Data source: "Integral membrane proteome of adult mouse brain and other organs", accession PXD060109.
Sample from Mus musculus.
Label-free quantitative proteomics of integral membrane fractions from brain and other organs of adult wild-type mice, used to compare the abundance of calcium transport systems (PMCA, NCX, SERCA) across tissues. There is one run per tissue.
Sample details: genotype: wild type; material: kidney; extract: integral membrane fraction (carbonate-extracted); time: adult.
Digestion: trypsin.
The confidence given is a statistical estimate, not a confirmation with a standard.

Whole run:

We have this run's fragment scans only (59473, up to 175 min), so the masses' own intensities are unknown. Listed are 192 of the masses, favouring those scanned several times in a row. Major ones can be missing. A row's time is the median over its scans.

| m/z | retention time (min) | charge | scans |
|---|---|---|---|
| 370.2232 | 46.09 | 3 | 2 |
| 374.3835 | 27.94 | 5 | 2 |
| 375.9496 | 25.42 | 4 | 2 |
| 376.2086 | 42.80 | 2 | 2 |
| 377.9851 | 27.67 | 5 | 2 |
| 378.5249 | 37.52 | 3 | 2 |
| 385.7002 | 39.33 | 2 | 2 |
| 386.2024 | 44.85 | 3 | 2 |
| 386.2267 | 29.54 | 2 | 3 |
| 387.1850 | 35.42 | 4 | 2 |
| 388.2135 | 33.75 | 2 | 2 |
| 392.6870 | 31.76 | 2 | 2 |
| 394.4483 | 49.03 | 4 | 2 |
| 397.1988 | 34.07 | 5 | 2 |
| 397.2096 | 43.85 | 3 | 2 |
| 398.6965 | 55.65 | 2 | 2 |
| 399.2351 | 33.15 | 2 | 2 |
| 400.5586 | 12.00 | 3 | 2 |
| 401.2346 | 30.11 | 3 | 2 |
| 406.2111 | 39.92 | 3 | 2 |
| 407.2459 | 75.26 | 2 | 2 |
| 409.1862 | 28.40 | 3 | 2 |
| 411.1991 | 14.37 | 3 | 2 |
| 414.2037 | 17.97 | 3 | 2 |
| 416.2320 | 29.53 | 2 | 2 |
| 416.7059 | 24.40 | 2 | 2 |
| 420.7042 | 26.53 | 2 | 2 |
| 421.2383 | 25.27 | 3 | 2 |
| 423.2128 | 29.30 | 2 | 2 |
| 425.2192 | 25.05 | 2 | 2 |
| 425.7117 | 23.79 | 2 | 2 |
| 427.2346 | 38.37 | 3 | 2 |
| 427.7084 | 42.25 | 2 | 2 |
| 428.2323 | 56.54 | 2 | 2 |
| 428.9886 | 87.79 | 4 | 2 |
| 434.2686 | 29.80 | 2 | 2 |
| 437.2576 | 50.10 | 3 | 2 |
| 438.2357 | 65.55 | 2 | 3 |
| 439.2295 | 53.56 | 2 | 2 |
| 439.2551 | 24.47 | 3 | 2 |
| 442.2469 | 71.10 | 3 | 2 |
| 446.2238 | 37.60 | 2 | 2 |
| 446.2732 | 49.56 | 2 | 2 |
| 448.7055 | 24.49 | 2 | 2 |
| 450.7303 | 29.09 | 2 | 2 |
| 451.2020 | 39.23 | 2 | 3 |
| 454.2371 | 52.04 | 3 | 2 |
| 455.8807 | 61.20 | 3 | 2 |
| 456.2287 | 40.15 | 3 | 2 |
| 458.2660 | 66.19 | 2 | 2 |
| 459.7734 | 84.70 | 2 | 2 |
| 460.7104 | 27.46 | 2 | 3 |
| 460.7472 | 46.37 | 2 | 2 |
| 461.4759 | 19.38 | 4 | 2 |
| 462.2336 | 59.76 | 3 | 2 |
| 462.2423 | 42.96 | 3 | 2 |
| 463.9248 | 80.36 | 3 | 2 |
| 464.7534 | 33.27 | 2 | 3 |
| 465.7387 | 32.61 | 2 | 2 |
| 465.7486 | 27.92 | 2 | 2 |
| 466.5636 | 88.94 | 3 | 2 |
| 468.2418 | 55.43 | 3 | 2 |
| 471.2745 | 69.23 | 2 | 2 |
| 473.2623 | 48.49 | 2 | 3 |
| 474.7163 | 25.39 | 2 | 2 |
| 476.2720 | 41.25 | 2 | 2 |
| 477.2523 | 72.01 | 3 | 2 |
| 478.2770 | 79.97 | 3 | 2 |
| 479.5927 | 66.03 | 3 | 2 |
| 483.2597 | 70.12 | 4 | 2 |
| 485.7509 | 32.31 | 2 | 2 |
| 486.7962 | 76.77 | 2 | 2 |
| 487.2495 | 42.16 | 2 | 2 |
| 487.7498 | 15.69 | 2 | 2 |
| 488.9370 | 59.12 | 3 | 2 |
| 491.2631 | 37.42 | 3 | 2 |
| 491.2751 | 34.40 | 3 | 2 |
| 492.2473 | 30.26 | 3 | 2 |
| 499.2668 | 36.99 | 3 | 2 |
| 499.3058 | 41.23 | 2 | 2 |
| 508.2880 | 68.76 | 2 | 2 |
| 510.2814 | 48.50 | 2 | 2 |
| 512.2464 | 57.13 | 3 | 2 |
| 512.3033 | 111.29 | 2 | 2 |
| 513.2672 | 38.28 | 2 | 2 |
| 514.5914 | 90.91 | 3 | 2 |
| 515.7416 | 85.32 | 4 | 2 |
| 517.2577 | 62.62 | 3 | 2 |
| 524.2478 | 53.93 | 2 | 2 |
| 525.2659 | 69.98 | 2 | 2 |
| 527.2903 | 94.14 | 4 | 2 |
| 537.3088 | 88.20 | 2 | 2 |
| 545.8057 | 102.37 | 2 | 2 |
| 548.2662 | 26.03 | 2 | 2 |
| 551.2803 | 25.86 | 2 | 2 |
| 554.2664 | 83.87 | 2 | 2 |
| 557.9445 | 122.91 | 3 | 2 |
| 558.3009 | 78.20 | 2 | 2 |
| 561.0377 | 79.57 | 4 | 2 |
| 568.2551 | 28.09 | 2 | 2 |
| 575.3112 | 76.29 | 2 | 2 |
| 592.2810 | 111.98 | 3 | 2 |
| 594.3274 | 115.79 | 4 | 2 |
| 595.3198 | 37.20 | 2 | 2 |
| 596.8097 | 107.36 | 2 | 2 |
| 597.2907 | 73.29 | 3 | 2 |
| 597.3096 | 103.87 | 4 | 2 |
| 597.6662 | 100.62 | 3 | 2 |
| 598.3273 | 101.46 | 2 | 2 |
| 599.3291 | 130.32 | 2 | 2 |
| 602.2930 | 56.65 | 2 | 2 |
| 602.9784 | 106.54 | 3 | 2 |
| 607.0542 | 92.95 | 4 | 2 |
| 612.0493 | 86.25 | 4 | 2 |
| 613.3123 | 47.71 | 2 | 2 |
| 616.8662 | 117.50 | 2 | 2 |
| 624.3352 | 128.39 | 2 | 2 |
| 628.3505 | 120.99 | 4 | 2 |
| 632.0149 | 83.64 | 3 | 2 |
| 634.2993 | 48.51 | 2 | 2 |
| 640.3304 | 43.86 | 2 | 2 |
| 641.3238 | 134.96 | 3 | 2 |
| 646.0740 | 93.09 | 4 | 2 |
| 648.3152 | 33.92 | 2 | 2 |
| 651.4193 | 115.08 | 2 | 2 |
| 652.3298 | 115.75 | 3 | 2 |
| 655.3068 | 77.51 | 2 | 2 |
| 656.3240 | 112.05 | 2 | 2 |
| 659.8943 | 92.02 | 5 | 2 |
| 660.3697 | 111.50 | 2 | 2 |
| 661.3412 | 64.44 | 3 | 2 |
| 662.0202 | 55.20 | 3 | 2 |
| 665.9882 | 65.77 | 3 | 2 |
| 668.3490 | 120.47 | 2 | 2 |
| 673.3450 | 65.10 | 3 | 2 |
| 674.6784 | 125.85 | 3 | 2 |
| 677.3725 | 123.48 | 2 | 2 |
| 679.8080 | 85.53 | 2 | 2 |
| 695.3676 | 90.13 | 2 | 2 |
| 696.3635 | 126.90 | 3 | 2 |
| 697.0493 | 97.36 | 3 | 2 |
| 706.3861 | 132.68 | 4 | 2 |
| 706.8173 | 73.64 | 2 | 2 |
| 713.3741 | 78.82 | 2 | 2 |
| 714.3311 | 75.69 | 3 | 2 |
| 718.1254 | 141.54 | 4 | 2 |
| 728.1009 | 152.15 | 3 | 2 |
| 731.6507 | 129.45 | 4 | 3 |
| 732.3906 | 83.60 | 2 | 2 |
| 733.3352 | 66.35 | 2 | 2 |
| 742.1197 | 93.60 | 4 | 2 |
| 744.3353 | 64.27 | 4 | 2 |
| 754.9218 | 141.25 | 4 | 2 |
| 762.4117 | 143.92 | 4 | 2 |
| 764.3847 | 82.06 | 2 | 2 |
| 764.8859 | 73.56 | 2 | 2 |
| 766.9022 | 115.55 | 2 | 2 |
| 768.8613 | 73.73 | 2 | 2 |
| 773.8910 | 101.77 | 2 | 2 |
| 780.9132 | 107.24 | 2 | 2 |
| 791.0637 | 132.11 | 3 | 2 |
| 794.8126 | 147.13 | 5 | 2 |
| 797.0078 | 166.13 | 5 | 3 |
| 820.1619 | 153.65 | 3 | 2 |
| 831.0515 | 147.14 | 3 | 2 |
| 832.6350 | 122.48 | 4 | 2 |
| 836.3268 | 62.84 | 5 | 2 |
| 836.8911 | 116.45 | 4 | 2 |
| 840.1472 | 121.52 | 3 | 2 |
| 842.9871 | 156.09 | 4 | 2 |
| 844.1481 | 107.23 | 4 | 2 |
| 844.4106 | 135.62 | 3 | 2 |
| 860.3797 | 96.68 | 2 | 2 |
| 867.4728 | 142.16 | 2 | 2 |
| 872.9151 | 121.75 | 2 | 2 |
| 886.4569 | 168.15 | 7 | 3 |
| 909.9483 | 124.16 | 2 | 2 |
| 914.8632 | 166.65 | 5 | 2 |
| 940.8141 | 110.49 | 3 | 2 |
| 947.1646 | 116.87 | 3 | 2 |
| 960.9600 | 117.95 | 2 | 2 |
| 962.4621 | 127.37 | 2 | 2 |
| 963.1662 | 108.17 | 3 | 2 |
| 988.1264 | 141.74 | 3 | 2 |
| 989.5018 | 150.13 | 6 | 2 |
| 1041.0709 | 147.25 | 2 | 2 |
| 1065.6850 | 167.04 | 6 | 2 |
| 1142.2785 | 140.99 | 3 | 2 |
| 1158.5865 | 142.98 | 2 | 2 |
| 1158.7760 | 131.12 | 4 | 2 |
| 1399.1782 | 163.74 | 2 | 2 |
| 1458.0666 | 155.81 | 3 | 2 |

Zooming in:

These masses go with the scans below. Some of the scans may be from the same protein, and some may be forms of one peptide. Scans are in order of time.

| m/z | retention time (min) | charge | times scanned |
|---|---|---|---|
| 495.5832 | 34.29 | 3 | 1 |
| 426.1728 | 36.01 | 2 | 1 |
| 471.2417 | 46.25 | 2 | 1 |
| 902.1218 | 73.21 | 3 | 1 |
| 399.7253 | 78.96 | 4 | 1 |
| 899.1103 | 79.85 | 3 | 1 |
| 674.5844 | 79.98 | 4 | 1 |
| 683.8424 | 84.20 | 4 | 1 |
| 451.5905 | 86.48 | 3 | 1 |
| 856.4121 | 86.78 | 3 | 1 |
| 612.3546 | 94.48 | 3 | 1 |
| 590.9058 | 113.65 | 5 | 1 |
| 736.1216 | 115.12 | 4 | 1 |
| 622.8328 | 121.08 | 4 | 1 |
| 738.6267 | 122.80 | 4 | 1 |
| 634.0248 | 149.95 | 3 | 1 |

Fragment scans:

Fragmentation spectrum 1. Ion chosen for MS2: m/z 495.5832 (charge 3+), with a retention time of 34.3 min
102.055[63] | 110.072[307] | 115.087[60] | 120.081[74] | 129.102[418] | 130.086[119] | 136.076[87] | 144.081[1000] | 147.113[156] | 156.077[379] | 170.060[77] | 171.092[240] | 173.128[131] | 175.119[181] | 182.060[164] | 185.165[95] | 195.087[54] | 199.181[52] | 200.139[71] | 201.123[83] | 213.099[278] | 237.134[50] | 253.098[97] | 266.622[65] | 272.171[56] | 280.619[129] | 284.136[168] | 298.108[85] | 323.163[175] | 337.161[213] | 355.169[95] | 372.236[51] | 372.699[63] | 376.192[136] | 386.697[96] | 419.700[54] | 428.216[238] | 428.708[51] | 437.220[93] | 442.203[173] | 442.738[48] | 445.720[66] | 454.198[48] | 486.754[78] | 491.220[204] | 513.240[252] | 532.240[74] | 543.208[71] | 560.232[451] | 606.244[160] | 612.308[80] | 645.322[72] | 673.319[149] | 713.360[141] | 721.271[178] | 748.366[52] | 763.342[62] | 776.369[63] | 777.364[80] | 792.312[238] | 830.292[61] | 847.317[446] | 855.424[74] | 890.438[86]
Candidate: NNHGHIVTVASAAGH
Probability: 0.99
Peaks accounted for:
- 560.232: b5
- 156.077: y1
- 110.072: imm(H)
- 213.099: y2
- 513.240: y6
- 428.216: b8-18^2
- 337.161: b6^2
- 442.203: y5
- 284.136: y3
- 673.319: b6
- 713.360: y8
- 280.619: b5^2
- 386.697: b7^2
- 355.169: y4
- 437.220: b8^2
- 612.308: y7
- 486.754: b9^2
- 532.240: a5
- 855.424: b8-18
- 645.322: a6
- 543.208: b5-17
- 195.087: y2-18
- 428.708: b8-17^2

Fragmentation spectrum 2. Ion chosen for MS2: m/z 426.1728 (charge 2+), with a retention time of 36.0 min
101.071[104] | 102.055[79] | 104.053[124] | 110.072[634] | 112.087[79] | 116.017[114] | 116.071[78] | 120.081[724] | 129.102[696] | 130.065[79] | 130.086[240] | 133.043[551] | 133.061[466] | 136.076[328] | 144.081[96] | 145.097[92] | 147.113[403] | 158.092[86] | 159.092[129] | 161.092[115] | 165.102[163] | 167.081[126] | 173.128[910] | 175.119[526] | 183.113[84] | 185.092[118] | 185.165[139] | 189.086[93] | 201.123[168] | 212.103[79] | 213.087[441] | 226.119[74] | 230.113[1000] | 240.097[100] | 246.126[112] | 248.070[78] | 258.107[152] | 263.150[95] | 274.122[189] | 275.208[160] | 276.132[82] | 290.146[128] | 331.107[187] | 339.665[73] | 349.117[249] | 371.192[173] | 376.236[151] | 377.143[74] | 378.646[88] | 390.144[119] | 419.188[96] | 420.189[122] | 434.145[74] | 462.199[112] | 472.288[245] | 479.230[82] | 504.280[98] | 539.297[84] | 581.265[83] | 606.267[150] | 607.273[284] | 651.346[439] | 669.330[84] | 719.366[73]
Candidate: TSC[Carbamidomethyl]LC[Carbamidomethyl]PN
Probability: 0.95
Peaks accounted for:
- 230.113: y2
- 133.043: imm(C(cam))
- 133.061: y1
- 213.087: y2-17
- 349.117: b3
- 331.107: b3-18
- 390.144: y3
- 161.092: a2
- 462.199: b4
- 189.086: b2
- 212.103: y2-18

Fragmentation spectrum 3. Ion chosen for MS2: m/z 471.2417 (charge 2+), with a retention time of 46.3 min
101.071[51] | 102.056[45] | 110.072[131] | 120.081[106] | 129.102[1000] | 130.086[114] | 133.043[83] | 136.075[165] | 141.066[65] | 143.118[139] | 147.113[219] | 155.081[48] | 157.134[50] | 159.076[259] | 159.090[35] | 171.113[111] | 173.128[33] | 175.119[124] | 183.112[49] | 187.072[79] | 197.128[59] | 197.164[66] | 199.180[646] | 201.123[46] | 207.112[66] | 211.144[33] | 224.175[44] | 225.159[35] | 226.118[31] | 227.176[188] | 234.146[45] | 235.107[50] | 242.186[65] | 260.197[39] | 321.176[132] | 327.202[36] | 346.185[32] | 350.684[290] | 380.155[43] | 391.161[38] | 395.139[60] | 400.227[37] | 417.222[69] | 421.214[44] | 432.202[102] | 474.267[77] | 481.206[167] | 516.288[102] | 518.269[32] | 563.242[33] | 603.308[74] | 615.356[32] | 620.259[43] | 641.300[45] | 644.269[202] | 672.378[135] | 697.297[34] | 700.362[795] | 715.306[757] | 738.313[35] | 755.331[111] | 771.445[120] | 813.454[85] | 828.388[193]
Candidate: LLAYC[Carbamidomethyl]SSK
Probability: 0.99
Peaks accounted for:
- 129.102: y1-18
- 715.306: y6
- 199.180: a2
- 147.113: y1
- 644.269: y5
- 828.388: y7
- 227.176: b2
- 481.206: y4
- 136.075: imm(Y)
- 321.176: y3
- 130.086: y1-17
- 133.043: imm(C(cam))
- 395.139: int. AYC[Carbamidomethyl]
- 234.146: y2
- 697.297: y6-18

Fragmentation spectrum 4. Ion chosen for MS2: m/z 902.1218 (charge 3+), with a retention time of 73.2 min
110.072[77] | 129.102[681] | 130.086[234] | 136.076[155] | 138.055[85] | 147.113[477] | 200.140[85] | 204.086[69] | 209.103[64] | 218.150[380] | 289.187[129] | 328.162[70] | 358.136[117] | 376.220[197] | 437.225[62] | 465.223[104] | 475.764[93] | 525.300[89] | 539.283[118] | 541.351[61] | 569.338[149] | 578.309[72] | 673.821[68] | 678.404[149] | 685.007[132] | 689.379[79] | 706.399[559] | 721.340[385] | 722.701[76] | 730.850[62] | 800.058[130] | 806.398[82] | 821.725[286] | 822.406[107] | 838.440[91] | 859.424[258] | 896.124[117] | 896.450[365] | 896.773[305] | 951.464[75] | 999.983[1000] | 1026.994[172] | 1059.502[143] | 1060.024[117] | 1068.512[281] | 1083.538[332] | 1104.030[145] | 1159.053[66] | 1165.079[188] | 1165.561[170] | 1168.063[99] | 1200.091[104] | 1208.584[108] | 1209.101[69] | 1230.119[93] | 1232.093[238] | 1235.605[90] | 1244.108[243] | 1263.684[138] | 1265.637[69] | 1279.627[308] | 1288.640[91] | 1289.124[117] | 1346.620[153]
Candidate: KLGAQAHPFVVDC[Carbamidomethyl]SQREEIYSAAK
Probability: 0.99
Peaks accounted for:
- 999.983: y17^2
- 129.102: y1-18
- 706.399: b7
- 147.113: y1
- 721.340: y12^2
- 218.150: y2
- 896.450: precursor-17^3
- 1083.538: b19^2
- 1279.627: b23^2
- 821.725: y22^3
- 1068.512: y18^2
- 859.424: y23^3
- 1244.108: b22^2
- 1232.093: y22^2
- 130.086: y1-17
- 376.220: y4
- 1165.079: b20^2
- 1026.994: b18^2
- 136.076: imm(Y)
- 569.338: b6
- 678.404: a7
- 1104.030: y19^2
- 1059.502: y18-18^2
- 1263.684: b12
- 289.187: y3
- 539.283: y5
- 896.124: precursor-18^3
- 1208.584: b21^2
- 1168.063: y20^2
- 475.764: b9^2
- 1288.640: y23^2
- 1235.605: b22-17^2
- 525.300: b10^2
- 200.140: y2-18
- 689.379: b7-17
- 110.072: imm(H)
- 951.464: y16^2
- 328.162: int. GAQA
- 1159.053: y20-18^2
- 209.103: int. AH

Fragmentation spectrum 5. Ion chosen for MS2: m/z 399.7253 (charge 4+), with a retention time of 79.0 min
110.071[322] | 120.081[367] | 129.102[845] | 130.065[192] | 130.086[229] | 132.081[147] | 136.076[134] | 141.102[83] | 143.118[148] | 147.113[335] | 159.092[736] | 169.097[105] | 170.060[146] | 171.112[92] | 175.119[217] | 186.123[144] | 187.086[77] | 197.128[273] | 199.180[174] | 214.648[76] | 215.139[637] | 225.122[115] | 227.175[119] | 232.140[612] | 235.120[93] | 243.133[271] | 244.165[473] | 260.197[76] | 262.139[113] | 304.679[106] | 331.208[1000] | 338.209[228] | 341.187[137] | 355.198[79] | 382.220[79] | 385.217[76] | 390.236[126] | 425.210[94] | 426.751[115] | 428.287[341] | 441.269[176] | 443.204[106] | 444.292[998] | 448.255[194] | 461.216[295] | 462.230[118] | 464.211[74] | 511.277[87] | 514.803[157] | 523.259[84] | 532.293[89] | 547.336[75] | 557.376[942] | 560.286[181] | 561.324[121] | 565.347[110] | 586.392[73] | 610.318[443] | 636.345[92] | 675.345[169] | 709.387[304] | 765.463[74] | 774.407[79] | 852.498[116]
Candidate: INVKFDAVVGYKDK
Probability: 0.90
Peaks accounted for:
- 129.102: y1-18
- 610.318: y5
- 120.081: imm(F)
- 147.113: y1
- 709.387: y6
- 130.086: y1-17
- 136.076: imm(Y)
- 390.236: y3
- 262.139: y2
- 355.198: y6^2

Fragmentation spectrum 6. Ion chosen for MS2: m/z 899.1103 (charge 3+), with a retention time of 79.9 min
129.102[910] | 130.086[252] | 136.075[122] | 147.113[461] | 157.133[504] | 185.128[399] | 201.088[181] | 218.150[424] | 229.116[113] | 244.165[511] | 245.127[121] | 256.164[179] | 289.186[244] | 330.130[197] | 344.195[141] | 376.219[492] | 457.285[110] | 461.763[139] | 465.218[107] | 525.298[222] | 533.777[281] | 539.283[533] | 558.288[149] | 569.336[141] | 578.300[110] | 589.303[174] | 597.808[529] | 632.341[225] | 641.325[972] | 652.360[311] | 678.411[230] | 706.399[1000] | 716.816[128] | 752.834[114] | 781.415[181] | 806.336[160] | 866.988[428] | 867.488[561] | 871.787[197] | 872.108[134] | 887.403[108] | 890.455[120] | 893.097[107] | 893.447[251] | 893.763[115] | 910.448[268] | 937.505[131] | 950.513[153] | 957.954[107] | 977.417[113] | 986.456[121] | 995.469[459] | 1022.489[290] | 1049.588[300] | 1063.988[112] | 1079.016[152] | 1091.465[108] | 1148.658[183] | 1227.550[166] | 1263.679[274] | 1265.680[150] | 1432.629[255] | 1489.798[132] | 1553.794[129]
Relative to scan 4, the neutral mass is about 9.03 Da lighter. Recurring here: scan 4's b7, b10^2, b12, y1, y2, y3, y4 and y5. Moved by the same mass, divided by the ion's charge: scan 4's b18^2 to 1022.489, b19^2 to 1079.016, y12^2 to 716.816, y17^2 to 995.469, y18^2 to 1063.988.
Candidate: KLGAQAHPFVVDC[Trioxidation]SQREEIYSAAK
Probability: 0.90
Peaks accounted for:
- 706.399: b7
- 641.325: y11^2
- 129.102: y1-18
- 539.283: y5
- 597.808: y10^2
- 376.219: y4
- 147.113: y1
- 995.469: y17^2
- 218.150: y2
- 652.360: y6
- 1049.588: b10
- 1022.489: b18^2
- 533.777: y9^2
- 1263.679: b12
- 910.448: y8
- 1432.629: y12
- 130.086: y1-17
- 893.447: b16^2
- 289.186: y3
- 632.341: b12^2
- 525.298: b10^2
- 1148.658: b11
- 781.415: y7
- 589.303: y10-17^2
- 1227.550: y22^2
- 950.513: b9
- 1079.016: b19^2
- 558.288: int. PFVVD
- 569.336: b6
- 344.195: int. PFV
- 716.816: y12^2
- 136.075: imm(Y)
- 245.127: int. PF
- 986.456: y17-18^2
- 1063.988: y18^2
- 893.097: precursor-18^3
- 957.954: b17^2

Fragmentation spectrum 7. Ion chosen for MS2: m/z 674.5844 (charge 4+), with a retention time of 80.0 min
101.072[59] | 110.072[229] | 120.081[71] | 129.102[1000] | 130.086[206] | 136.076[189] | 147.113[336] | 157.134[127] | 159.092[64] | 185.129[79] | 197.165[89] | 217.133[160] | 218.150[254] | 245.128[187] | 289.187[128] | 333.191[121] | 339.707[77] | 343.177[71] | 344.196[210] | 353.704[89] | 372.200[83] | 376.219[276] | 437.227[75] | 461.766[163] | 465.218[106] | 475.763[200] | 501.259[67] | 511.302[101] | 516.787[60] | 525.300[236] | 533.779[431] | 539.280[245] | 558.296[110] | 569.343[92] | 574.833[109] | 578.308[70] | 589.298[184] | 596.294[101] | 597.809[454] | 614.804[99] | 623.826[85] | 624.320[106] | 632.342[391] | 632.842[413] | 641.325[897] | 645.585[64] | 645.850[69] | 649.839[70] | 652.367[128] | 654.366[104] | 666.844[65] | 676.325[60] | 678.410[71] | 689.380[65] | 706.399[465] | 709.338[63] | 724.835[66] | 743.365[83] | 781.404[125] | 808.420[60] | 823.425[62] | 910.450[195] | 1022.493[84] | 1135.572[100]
The same neutral mass as scan 6, at another charge and at about the same time. Recurring here: scan 6's y4, y5, y6, y7, y8, y9^2, y10^2 and y11^2.
Candidate: KLGAQAHPFVVDC[Trioxidation]SQREEIYSAAK
Probability: 0.90
Peaks accounted for:
- 129.102: y1-18
- 641.325: y11^2
- 706.399: b7
- 597.809: y10^2
- 533.779: y9^2
- 632.842: b12^2 M+1
- 632.342: b12^2
- 147.113: y1
- 376.219: y4
- 218.150: y2
- 539.280: y5
- 525.300: b10^2
- 110.072: imm(H)
- 344.196: int. PFV
- 130.086: y1-17
- 475.763: b9^2
- 910.450: y8
- 136.076: imm(Y)
- 245.128: int. PF
- 589.298: y10-17^2
- 217.133: int. PF-28
- 652.367: y6
- 289.187: y3
- 781.404: y7
- 558.296: int. PFVVD
- 574.833: b11^2
- 569.343: b6
- 353.704: b7^2
- 623.826: b12-17^2
- 372.200: int. SQR
- 120.081: imm(F)
- 689.380: b7-17
- 516.787: b10-17^2
- 101.072: imm(Q)

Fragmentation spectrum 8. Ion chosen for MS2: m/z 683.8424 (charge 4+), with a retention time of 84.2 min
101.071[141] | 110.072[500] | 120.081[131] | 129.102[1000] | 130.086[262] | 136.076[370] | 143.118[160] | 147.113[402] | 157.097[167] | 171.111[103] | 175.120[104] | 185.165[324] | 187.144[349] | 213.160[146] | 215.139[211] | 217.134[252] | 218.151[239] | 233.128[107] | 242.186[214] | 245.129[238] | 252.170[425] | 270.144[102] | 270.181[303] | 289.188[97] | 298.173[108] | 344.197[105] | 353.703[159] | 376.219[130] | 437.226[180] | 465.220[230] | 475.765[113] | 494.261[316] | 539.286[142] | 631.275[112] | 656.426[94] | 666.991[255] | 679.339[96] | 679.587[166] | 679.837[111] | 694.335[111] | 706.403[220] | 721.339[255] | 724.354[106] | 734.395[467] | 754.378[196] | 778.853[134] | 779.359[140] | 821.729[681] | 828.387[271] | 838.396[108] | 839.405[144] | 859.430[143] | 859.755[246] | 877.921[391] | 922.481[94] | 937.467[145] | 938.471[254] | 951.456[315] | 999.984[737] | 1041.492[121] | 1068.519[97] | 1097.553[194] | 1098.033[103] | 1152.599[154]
Against scan 4, this peptide measures about 28.00 Da heavier. The peaks in common include scan 4's y4, y5, y12^2, y16^2, y17^2, y18^2, y22^3 and y23^3. Moved by the same mass: scan 4's b7 to 734.395.
Candidate: [Formyl]-KLGAQAHPFVVDC[Carbamidomethyl]SQREEIYSAAK
Probability: 0.60
Alternative assignments: K[Formyl]LGAQAHPFVVDC[Carbamidomethyl]SQREEIYSAAK - 0.20
The peaks do not settle the modification site.
Fragments explained for the first candidate:
- 129.102: a1
- 999.984: y17^2
- 821.729: y22^3
- 110.072: imm(H)
- 734.395: b7
- 252.170: b2-18
- 147.113: y1
- 877.921: y15^2
- 136.076: imm(Y)
- 951.456: y16^2
- 270.181: b2
- 828.387: y14^2
- 130.086: y1-17
- 666.991: y17^3
- 721.339: y12^2
- 217.134: int. PF-28
- 218.151: y2
- 245.129: int. PF
- 706.403: a7
- 242.186: a2
- 157.097: b1
- 679.587: precursor-17^4
- 143.118: int. LG-28
- 859.430: y23^3
- 539.286: y5
- 101.071: imm(Q)
- 779.359: y13^2 M+1
- 778.853: y13^2
- 120.081: imm(F)
- 376.219: y4
- 679.837: precursor-17^4 M+1
- 694.335: b18^3
- 344.197: int. PFV
- 171.111: int. LG
- 270.144: y5^2
- 289.188: y3
- 1068.519: y18^2
- 679.339: precursor-18^4

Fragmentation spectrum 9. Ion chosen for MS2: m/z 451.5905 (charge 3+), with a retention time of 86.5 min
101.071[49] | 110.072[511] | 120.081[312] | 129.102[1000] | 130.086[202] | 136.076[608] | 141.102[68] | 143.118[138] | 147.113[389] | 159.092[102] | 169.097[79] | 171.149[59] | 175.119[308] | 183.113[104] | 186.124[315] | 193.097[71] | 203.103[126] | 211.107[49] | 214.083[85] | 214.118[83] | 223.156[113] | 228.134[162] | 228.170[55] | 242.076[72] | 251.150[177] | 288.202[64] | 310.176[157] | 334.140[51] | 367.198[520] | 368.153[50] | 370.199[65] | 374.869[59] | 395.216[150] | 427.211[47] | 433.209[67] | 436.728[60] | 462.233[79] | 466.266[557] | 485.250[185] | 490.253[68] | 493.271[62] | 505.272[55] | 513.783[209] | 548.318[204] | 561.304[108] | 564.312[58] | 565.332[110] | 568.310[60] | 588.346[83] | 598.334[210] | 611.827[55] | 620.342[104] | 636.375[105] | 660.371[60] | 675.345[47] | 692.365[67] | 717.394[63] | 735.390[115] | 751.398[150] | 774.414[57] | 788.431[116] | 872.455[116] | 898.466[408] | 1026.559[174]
Against scan 5, the neutral mass is about 243.12 Da lighter. Shared peaks include that scan's y1. Moved by the same mass: scan 5's y5 to 367.198 (y3 here), y6 to 466.266 (y4 here).
Candidate: INVKFDAVVGYK
Probability: 0.99
Peaks accounted for:
- 129.102: y1-18
- 136.076: imm(Y)
- 466.266: y4
- 367.198: y3
- 898.466: y8
- 147.113: y1
- 186.124: int. NV-28
- 120.081: imm(F)
- 513.783: y9^2
- 130.086: y1-17
- 1026.559: y9
- 228.134: b2
- 310.176: y2
- 751.398: y7
- 788.431: b7
- 565.332: y5
- 636.375: y6
- 620.342: y11^2
- 214.118: int. NV
- 462.233: int. KFDA
- 433.209: int. FDAV
- 717.394: b6
- 228.170: int. VK
- 611.827: y11-17^2
- 505.272: y9-17^2
- 334.140: int. FDA
- 211.107: b2-17

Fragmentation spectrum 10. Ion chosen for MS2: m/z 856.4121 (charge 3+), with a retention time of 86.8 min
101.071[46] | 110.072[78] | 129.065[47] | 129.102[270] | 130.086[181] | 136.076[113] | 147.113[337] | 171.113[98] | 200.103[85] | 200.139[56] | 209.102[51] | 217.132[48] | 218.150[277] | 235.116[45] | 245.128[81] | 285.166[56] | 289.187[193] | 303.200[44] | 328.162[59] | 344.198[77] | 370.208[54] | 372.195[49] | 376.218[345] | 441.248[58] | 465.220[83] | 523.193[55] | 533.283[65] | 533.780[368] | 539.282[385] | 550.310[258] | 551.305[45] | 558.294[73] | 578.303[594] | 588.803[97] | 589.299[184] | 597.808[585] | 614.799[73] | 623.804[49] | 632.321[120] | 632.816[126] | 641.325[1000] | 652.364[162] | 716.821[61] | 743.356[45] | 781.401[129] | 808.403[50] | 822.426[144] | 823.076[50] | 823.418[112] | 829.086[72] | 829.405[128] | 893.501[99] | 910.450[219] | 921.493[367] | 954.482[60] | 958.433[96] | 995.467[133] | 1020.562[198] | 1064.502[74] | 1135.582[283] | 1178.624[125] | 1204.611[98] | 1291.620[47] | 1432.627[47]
Compared with scan 7, this peptide measures about 128.09 Da lighter. Shared peaks include scan 7's y4, y5, y6, y7, y8, y9^2, y10^2 and y11^2. Moved by the same mass: that scan's b6 to 441.248 (b5 here), b7 to 578.303 (b6 here).
Candidate: LGAQAHPFVVDC[Trioxidation]SQREEIYSAAK
Probability: 0.85
Peaks accounted for:
- 641.325: y11^2
- 578.303: b6
- 597.808: y10^2
- 539.282: y5
- 533.780: y9^2
- 921.493: b9
- 376.218: y4
- 147.113: y1
- 1135.582: b11
- 218.150: y2
- 129.102: y1-18
- 550.310: a6
- 910.450: y8
- 1020.562: b10
- 289.187: y3
- 589.299: y10-17^2
- 130.086: y1-17
- 652.364: y6
- 822.426: b8
- 995.467: y17^2
- 781.401: y7
- 632.816: y11-17^2
- 632.321: y11-18^2
- 136.076: imm(Y)
- 893.501: a9
- 171.113: b2
- 588.803: y10-18^2
- 958.433: b17^2
- 200.103: int. AQ
- 245.128: int. PF
- 110.072: imm(H)
- 344.198: int. PFV
- 558.294: int. PFVVD
- 716.821: y12^2
- 328.162: int. GAQA
- 441.248: b5
- 200.139: y2-18
- 285.166: int. QR
- 523.193: int. C[Trioxidation]SQR
- 370.208: b4
- 209.102: int. AH
- 217.132: int. PF-28
- 1432.627: y12
- 129.065: int. GA
- 101.071: imm(Q)
- 235.116: int. HP

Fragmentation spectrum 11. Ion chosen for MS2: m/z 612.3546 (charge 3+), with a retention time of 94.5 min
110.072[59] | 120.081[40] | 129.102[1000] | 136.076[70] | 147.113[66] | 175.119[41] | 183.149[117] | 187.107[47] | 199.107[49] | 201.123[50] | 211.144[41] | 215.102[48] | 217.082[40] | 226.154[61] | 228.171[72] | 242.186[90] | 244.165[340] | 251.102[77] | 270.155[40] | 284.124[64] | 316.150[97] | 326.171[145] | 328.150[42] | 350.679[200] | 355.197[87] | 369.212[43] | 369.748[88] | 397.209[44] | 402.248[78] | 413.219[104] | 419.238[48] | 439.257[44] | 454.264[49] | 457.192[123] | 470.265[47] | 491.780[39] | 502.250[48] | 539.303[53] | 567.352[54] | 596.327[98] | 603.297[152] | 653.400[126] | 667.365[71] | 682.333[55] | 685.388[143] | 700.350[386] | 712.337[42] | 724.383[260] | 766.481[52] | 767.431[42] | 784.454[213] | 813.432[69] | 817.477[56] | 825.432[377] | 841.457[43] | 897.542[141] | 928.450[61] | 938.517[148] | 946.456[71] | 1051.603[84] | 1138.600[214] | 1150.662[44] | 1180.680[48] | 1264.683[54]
Candidate: KSVAGEIVLITGAGHGIGR
Probability: 0.99
Peaks accounted for:
- 825.432: y9
- 724.383: y8
- 784.454: b8
- 938.517: y10
- 685.388: b7
- 897.542: b9
- 413.219: y9^2
- 596.327: y6
- 1051.603: y11
- 402.248: y4
- 667.365: y7
- 110.072: imm(H)
- 539.303: y5
- 199.107: b2-17
- 1150.662: y12
- 369.212: b4-17
- 767.431: b8-17
- 175.119: y1
- 270.155: y5^2
Probably mixed in: LKKPADITDVVKPIDLPTEEPK/4 at m/z 612.35, with y1 147.113, b2 242.186, y2 244.165, y4 502.250, y5 603.297, b6 653.400, y6 700.350, b7 766.481, y7 813.432, y10 1138.600

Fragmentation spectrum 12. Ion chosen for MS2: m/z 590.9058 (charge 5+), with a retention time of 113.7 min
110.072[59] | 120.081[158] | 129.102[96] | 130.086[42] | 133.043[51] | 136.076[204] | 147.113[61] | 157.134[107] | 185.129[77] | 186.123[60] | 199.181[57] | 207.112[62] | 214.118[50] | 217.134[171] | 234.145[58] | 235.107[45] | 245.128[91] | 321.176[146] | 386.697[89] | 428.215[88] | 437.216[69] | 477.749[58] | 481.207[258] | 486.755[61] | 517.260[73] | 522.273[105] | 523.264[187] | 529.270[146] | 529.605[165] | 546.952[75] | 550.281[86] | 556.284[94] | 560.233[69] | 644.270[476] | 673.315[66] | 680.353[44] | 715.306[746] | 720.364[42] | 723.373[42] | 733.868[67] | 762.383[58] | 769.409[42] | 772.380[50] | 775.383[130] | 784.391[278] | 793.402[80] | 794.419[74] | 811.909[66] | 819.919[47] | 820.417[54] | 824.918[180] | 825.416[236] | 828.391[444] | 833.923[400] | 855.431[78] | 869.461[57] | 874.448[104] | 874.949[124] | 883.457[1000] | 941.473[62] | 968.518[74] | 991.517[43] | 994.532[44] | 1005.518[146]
Relative to scan 1, the neutral mass is about 1465.76 Da heavier. Shared peaks include scan 1's b5, b6, b7^2, b8^2 and b9^2.
Candidate: NNHGHIVTVASAAGHTVVPFLLAYC[Carbamidomethyl]SSK
Probability: 0.99
Peaks accounted for:
- 883.457: b18^2
- 715.306: y6
- 644.270: y5
- 828.391: y7
- 833.923: b17^2
- 784.391: b16^2
- 481.207: y4
- 825.416: b17-17^2
- 136.076: imm(Y)
- 523.264: b16^3
- 824.918: b17-18^2
- 217.134: int. PF-28
- 120.081: imm(F)
- 321.176: y3
- 1005.518: b20^2
- 775.383: b16-18^2
- 874.949: b18-17^2
- 157.134: int. LA-28
- 522.273: b10^2
- 874.448: b18-18^2
- 129.102: y1-18
- 556.284: b17^3
- 245.128: int. PF
- 386.697: b7^2
- 428.215: b8-18^2
- 185.129: int. LA
- 437.216: b8^2
- 560.233: b5
- 733.868: b15^2
- 673.315: b6
- 207.112: int. AY-28
- 941.473: y8
- 486.755: b9^2
- 147.113: y1
- 110.072: imm(H)
- 234.145: y2
- 477.749: b9-18^2
- 133.043: imm(C(cam))
- 772.380: b7
- 235.107: int. AY
- 130.086: y1-17

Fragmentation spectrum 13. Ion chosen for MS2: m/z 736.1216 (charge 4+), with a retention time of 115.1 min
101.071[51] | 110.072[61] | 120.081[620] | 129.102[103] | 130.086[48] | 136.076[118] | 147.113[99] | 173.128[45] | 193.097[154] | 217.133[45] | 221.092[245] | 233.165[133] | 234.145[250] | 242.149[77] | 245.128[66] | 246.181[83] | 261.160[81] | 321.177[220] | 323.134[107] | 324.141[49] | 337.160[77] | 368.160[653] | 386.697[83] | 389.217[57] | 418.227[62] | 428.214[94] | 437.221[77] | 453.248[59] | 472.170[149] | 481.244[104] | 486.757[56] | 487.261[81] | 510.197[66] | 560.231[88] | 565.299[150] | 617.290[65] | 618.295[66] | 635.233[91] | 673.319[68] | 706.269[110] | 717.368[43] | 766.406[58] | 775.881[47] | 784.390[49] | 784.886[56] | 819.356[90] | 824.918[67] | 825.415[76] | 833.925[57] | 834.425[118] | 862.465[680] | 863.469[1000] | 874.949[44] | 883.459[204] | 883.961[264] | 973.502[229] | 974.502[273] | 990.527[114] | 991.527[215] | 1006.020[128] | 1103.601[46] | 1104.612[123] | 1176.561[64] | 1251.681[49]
Compared with scan 12, this peptide measures about 9.04 Da lighter. Shared peaks include that scan's b8^2, b9^2, b16^2, b17^2, b18^2, y1, y2 and y3. Shifted by that mass: scan 12's y4 to 472.170, y5 to 635.233, y6 to 706.269, y7 to 819.356.
Candidate: NNHGHIVTVASAAGHTVVPFLLAYC[Trioxidation]SSK
Probability: 0.90
Peaks accounted for:
- 120.081: imm(F)
- 883.961: b18^2 M+1
- 234.145: y2
- 321.177: y3
- 883.459: b18^2
- 472.170: y4
- 136.076: imm(Y)
- 706.269: y6
- 129.102: y1-18
- 147.113: y1
- 428.214: b8-18^2
- 635.233: y5
- 819.356: y7
- 560.231: b5
- 386.697: b7^2
- 437.221: b8^2
- 337.160: b6^2
- 825.415: b17-17^2
- 673.319: b6
- 824.918: b17-18^2
- 1176.561: y10
- 110.072: imm(H)
- 833.925: b17^2
- 486.757: b9^2
- 784.886: b16^2 M+1
- 784.390: b16^2
- 130.086: y1-17
- 775.881: b16-17^2
- 874.949: b18-17^2

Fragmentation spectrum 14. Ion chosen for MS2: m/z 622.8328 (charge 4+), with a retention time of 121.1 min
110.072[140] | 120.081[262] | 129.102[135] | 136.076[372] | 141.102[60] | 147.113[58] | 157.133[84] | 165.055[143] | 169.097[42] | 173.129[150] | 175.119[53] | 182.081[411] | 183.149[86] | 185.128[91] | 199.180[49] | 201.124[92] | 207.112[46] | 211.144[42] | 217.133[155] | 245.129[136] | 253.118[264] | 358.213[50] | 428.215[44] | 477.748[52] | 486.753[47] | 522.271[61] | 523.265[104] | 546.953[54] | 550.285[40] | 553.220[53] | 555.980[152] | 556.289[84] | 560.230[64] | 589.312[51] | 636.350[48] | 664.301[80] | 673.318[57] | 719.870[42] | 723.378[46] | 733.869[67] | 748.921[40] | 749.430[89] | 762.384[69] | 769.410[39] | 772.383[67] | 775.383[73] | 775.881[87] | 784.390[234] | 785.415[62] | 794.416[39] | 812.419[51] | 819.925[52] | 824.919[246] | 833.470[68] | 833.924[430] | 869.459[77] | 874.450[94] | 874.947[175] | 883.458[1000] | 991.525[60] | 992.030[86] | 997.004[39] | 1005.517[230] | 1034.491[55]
Compared with scan 12, the neutral mass is about 462.19 Da lighter. Recurring here: scan 12's b10^2, b15^2, b16^2, b16^3, b17^2, b17^3, b18^2 and b20^2. Shifted by that mass: scan 12's y5 to 182.081 (y1 here), y6 to 253.118 (y2 here).
Candidate: NNHGHIVTVASAAGHTVVPFLLAY
Probability: 0.99
Peaks accounted for:
- 883.458: b18^2
- 833.924: b17^2
- 182.081: y1
- 136.076: imm(Y)
- 253.118: y2
- 120.081: imm(F)
- 824.919: b17-18^2
- 784.390: b16^2
- 1005.517: b20^2
- 874.947: b18-17^2
- 217.133: int. PF-28
- 173.129: int. VT-28
- 110.072: imm(H)
- 245.129: int. PF
- 523.265: b16^3
- 874.450: b18-18^2
- 201.124: int. VT
- 185.128: int. LA
- 775.881: b16-17^2
- 556.289: b17^3
- 157.133: int. LA-28
- 775.383: b16-18^2
- 733.869: b15^2
- 772.383: b7
- 560.230: b5
- 522.271: b10^2
- 673.318: b6
- 477.748: b9-18^2
- 589.312: b18^3
- 358.213: int. PFL
- 486.753: b9^2
- 428.215: b8-18^2
- 997.004: b20-17^2

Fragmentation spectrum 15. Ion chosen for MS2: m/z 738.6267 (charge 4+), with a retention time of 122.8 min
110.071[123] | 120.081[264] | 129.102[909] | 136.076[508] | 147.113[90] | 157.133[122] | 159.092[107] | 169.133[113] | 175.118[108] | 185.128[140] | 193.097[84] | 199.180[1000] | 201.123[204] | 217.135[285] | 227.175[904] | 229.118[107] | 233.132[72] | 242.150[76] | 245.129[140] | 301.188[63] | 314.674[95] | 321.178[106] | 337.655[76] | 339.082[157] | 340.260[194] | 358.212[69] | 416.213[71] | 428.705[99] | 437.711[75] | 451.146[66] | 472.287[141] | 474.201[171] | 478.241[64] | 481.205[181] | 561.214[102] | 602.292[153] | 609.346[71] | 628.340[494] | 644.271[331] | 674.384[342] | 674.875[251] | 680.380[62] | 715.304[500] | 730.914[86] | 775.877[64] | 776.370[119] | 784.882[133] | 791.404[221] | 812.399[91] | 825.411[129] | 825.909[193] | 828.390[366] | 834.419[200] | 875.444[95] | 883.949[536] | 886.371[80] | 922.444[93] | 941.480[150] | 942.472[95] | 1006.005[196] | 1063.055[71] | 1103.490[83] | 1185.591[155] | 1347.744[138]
Compared with scan 12, the neutral mass is about 0.99 Da heavier. Shared peaks include scan 12's y1, y3, y4, y5, y6, y7 and y8. Shifted by that mass, divided by the ion's charge: that scan's b5 to 561.214, b8^2 to 437.711, b16^2 to 784.882, b17^2 to 834.419, b18^2 to 883.949.
Candidate: N[Deamidated]NHGHIVTVASAAGHTVVPFLLAYC[Carbamidomethyl]SSK
Probability: 0.60
Alternative assignments: NN[Deamidated]HGHIVTVASAAGHTVVPFLLAYC[Carbamidomethyl]SSK - 0.35
The peaks do not settle the modification site.
Fragments explained for the first candidate:
- 129.102: y1-18
- 883.949: b18^2
- 136.076: imm(Y)
- 715.304: y6
- 828.390: y7
- 644.271: y5
- 120.081: imm(F)
- 834.419: b17^2
- 1006.005: b20^2
- 825.909: b17-17^2
- 481.205: y4
- 1185.591: y10
- 941.480: y8
- 784.882: b16^2
- 825.411: b17-18^2
- 110.071: imm(H)
- 776.370: b16-17^2
- 321.178: y3
- 561.214: b5
- 428.705: b8-18^2
- 875.444: y16^2
- 147.113: y1
- 337.655: b6^2
- 437.711: b8^2
- 358.212: int. PFL
- 775.877: b16-18^2
- 478.241: b9-18^2

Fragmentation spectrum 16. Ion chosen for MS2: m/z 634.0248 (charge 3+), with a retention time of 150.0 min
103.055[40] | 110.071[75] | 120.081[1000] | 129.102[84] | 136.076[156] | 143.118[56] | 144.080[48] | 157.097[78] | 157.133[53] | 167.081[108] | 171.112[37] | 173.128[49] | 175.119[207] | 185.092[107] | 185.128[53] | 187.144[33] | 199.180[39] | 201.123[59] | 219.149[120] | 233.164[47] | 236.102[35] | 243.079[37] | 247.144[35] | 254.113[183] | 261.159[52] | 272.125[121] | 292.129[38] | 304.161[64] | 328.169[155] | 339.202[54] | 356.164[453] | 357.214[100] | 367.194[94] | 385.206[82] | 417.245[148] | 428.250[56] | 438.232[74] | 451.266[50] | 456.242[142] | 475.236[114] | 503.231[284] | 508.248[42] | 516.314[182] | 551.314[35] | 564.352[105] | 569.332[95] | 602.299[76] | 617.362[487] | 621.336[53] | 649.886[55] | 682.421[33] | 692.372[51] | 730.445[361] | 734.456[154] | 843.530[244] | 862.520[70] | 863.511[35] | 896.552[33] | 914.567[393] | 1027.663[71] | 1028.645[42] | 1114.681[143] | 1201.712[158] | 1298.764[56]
Candidate: [Gln->pyro-Glu]-QMIFVPSSIALLTVLER
Probability: 0.99
Peaks accounted for:
- 120.081: imm(F)
- 617.362: y5
- 356.164: b3
- 914.567: y8
- 730.445: y6
- 503.231: b4
- 843.530: y7
- 175.119: y1
- 254.113: int. PSS-18
- 516.314: y4
- 1201.712: y11
- 328.169: a3
- 417.245: y3
- 1114.681: y10
- 456.242: int. PSSIA
- 272.125: int. PSS
- 219.149: int. FV-28
- 475.236: a4
- 167.081: int. PS-18
- 185.092: int. PS
- 357.214: y6-17^2
- 569.332: int. PSSIAL
- 385.206: int. PSSI
- 157.097: int. PS-28
- 602.299: b5
- 304.161: y2
- 201.123: int. SI
- 1298.764: y12
- 649.886: y12^2
- 157.133: int. IA-28
- 185.128: int. IA
- 261.159: int. IF
- 173.128: int. SI-28
- 233.164: int. IF-28
- 243.079: b2
- 247.144: int. FV
- 896.552: y8-18

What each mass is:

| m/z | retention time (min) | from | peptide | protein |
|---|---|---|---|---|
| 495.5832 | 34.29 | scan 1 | NNHGHIVTVASAAGH | Hsd17b11 |
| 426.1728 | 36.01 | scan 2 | TSC[Carbamidomethyl]LC[Carbamidomethyl]PN | Hsd17b11 |
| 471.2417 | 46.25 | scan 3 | LLAYC[Carbamidomethyl]SSK | Hsd17b11 |
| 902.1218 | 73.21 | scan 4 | KLGAQAHPFVVDC[Carbamidomethyl]SQREEIYSAAK | Hsd17b11 |
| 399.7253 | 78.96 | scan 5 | INVKFDAVVGYKDK | Hsd17b11 |
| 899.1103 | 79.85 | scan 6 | KLGAQAHPFVVDC[Trioxidation]SQREEIYSAAK | Hsd17b11 |
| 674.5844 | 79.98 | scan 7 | KLGAQAHPFVVDC[Trioxidation]SQREEIYSAAK | Hsd17b11 |
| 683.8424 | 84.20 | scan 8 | [Formyl]-KLGAQAHPFVVDC[Carbamidomethyl]SQREEIYSAAK (uncertain) | Hsd17b11, if the peptide is right |
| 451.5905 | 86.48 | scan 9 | INVKFDAVVGYK | Hsd17b11 |
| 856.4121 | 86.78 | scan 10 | LGAQAHPFVVDC[Trioxidation]SQREEIYSAAK | Hsd17b11 |
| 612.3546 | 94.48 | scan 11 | KSVAGEIVLITGAGHGIGR | Hsd17b11 |
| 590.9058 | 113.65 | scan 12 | NNHGHIVTVASAAGHTVVPFLLAYC[Carbamidomethyl]SSK | Hsd17b11 |
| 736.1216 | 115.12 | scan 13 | NNHGHIVTVASAAGHTVVPFLLAYC[Trioxidation]SSK | Hsd17b11 |
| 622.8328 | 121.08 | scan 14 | NNHGHIVTVASAAGHTVVPFLLAY | Hsd17b11 |
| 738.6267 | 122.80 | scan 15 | N[Deamidated]NHGHIVTVASAAGHTVVPFLLAYC[Carbamidomethyl]SSK (site uncertain) | Hsd17b11 |
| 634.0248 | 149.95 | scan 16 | [Gln->pyro-Glu]-QMIFVPSSIALLTVLER | Hsd17b11 |

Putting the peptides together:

- Scans 1, 2, 3, 4, 5, 6, 7, 9, 10, 11, 12, 13, 14, 15 and 16: 11 peptides of Estradiol 17-beta-dehydrogenase 11 (Hsd17b11, Q9EQ06). These scans cover residues 32-50, 82-105, 162-189, 213-219, 255-271 and 285-298 of its 298 residues. Scan 8 may belong here too.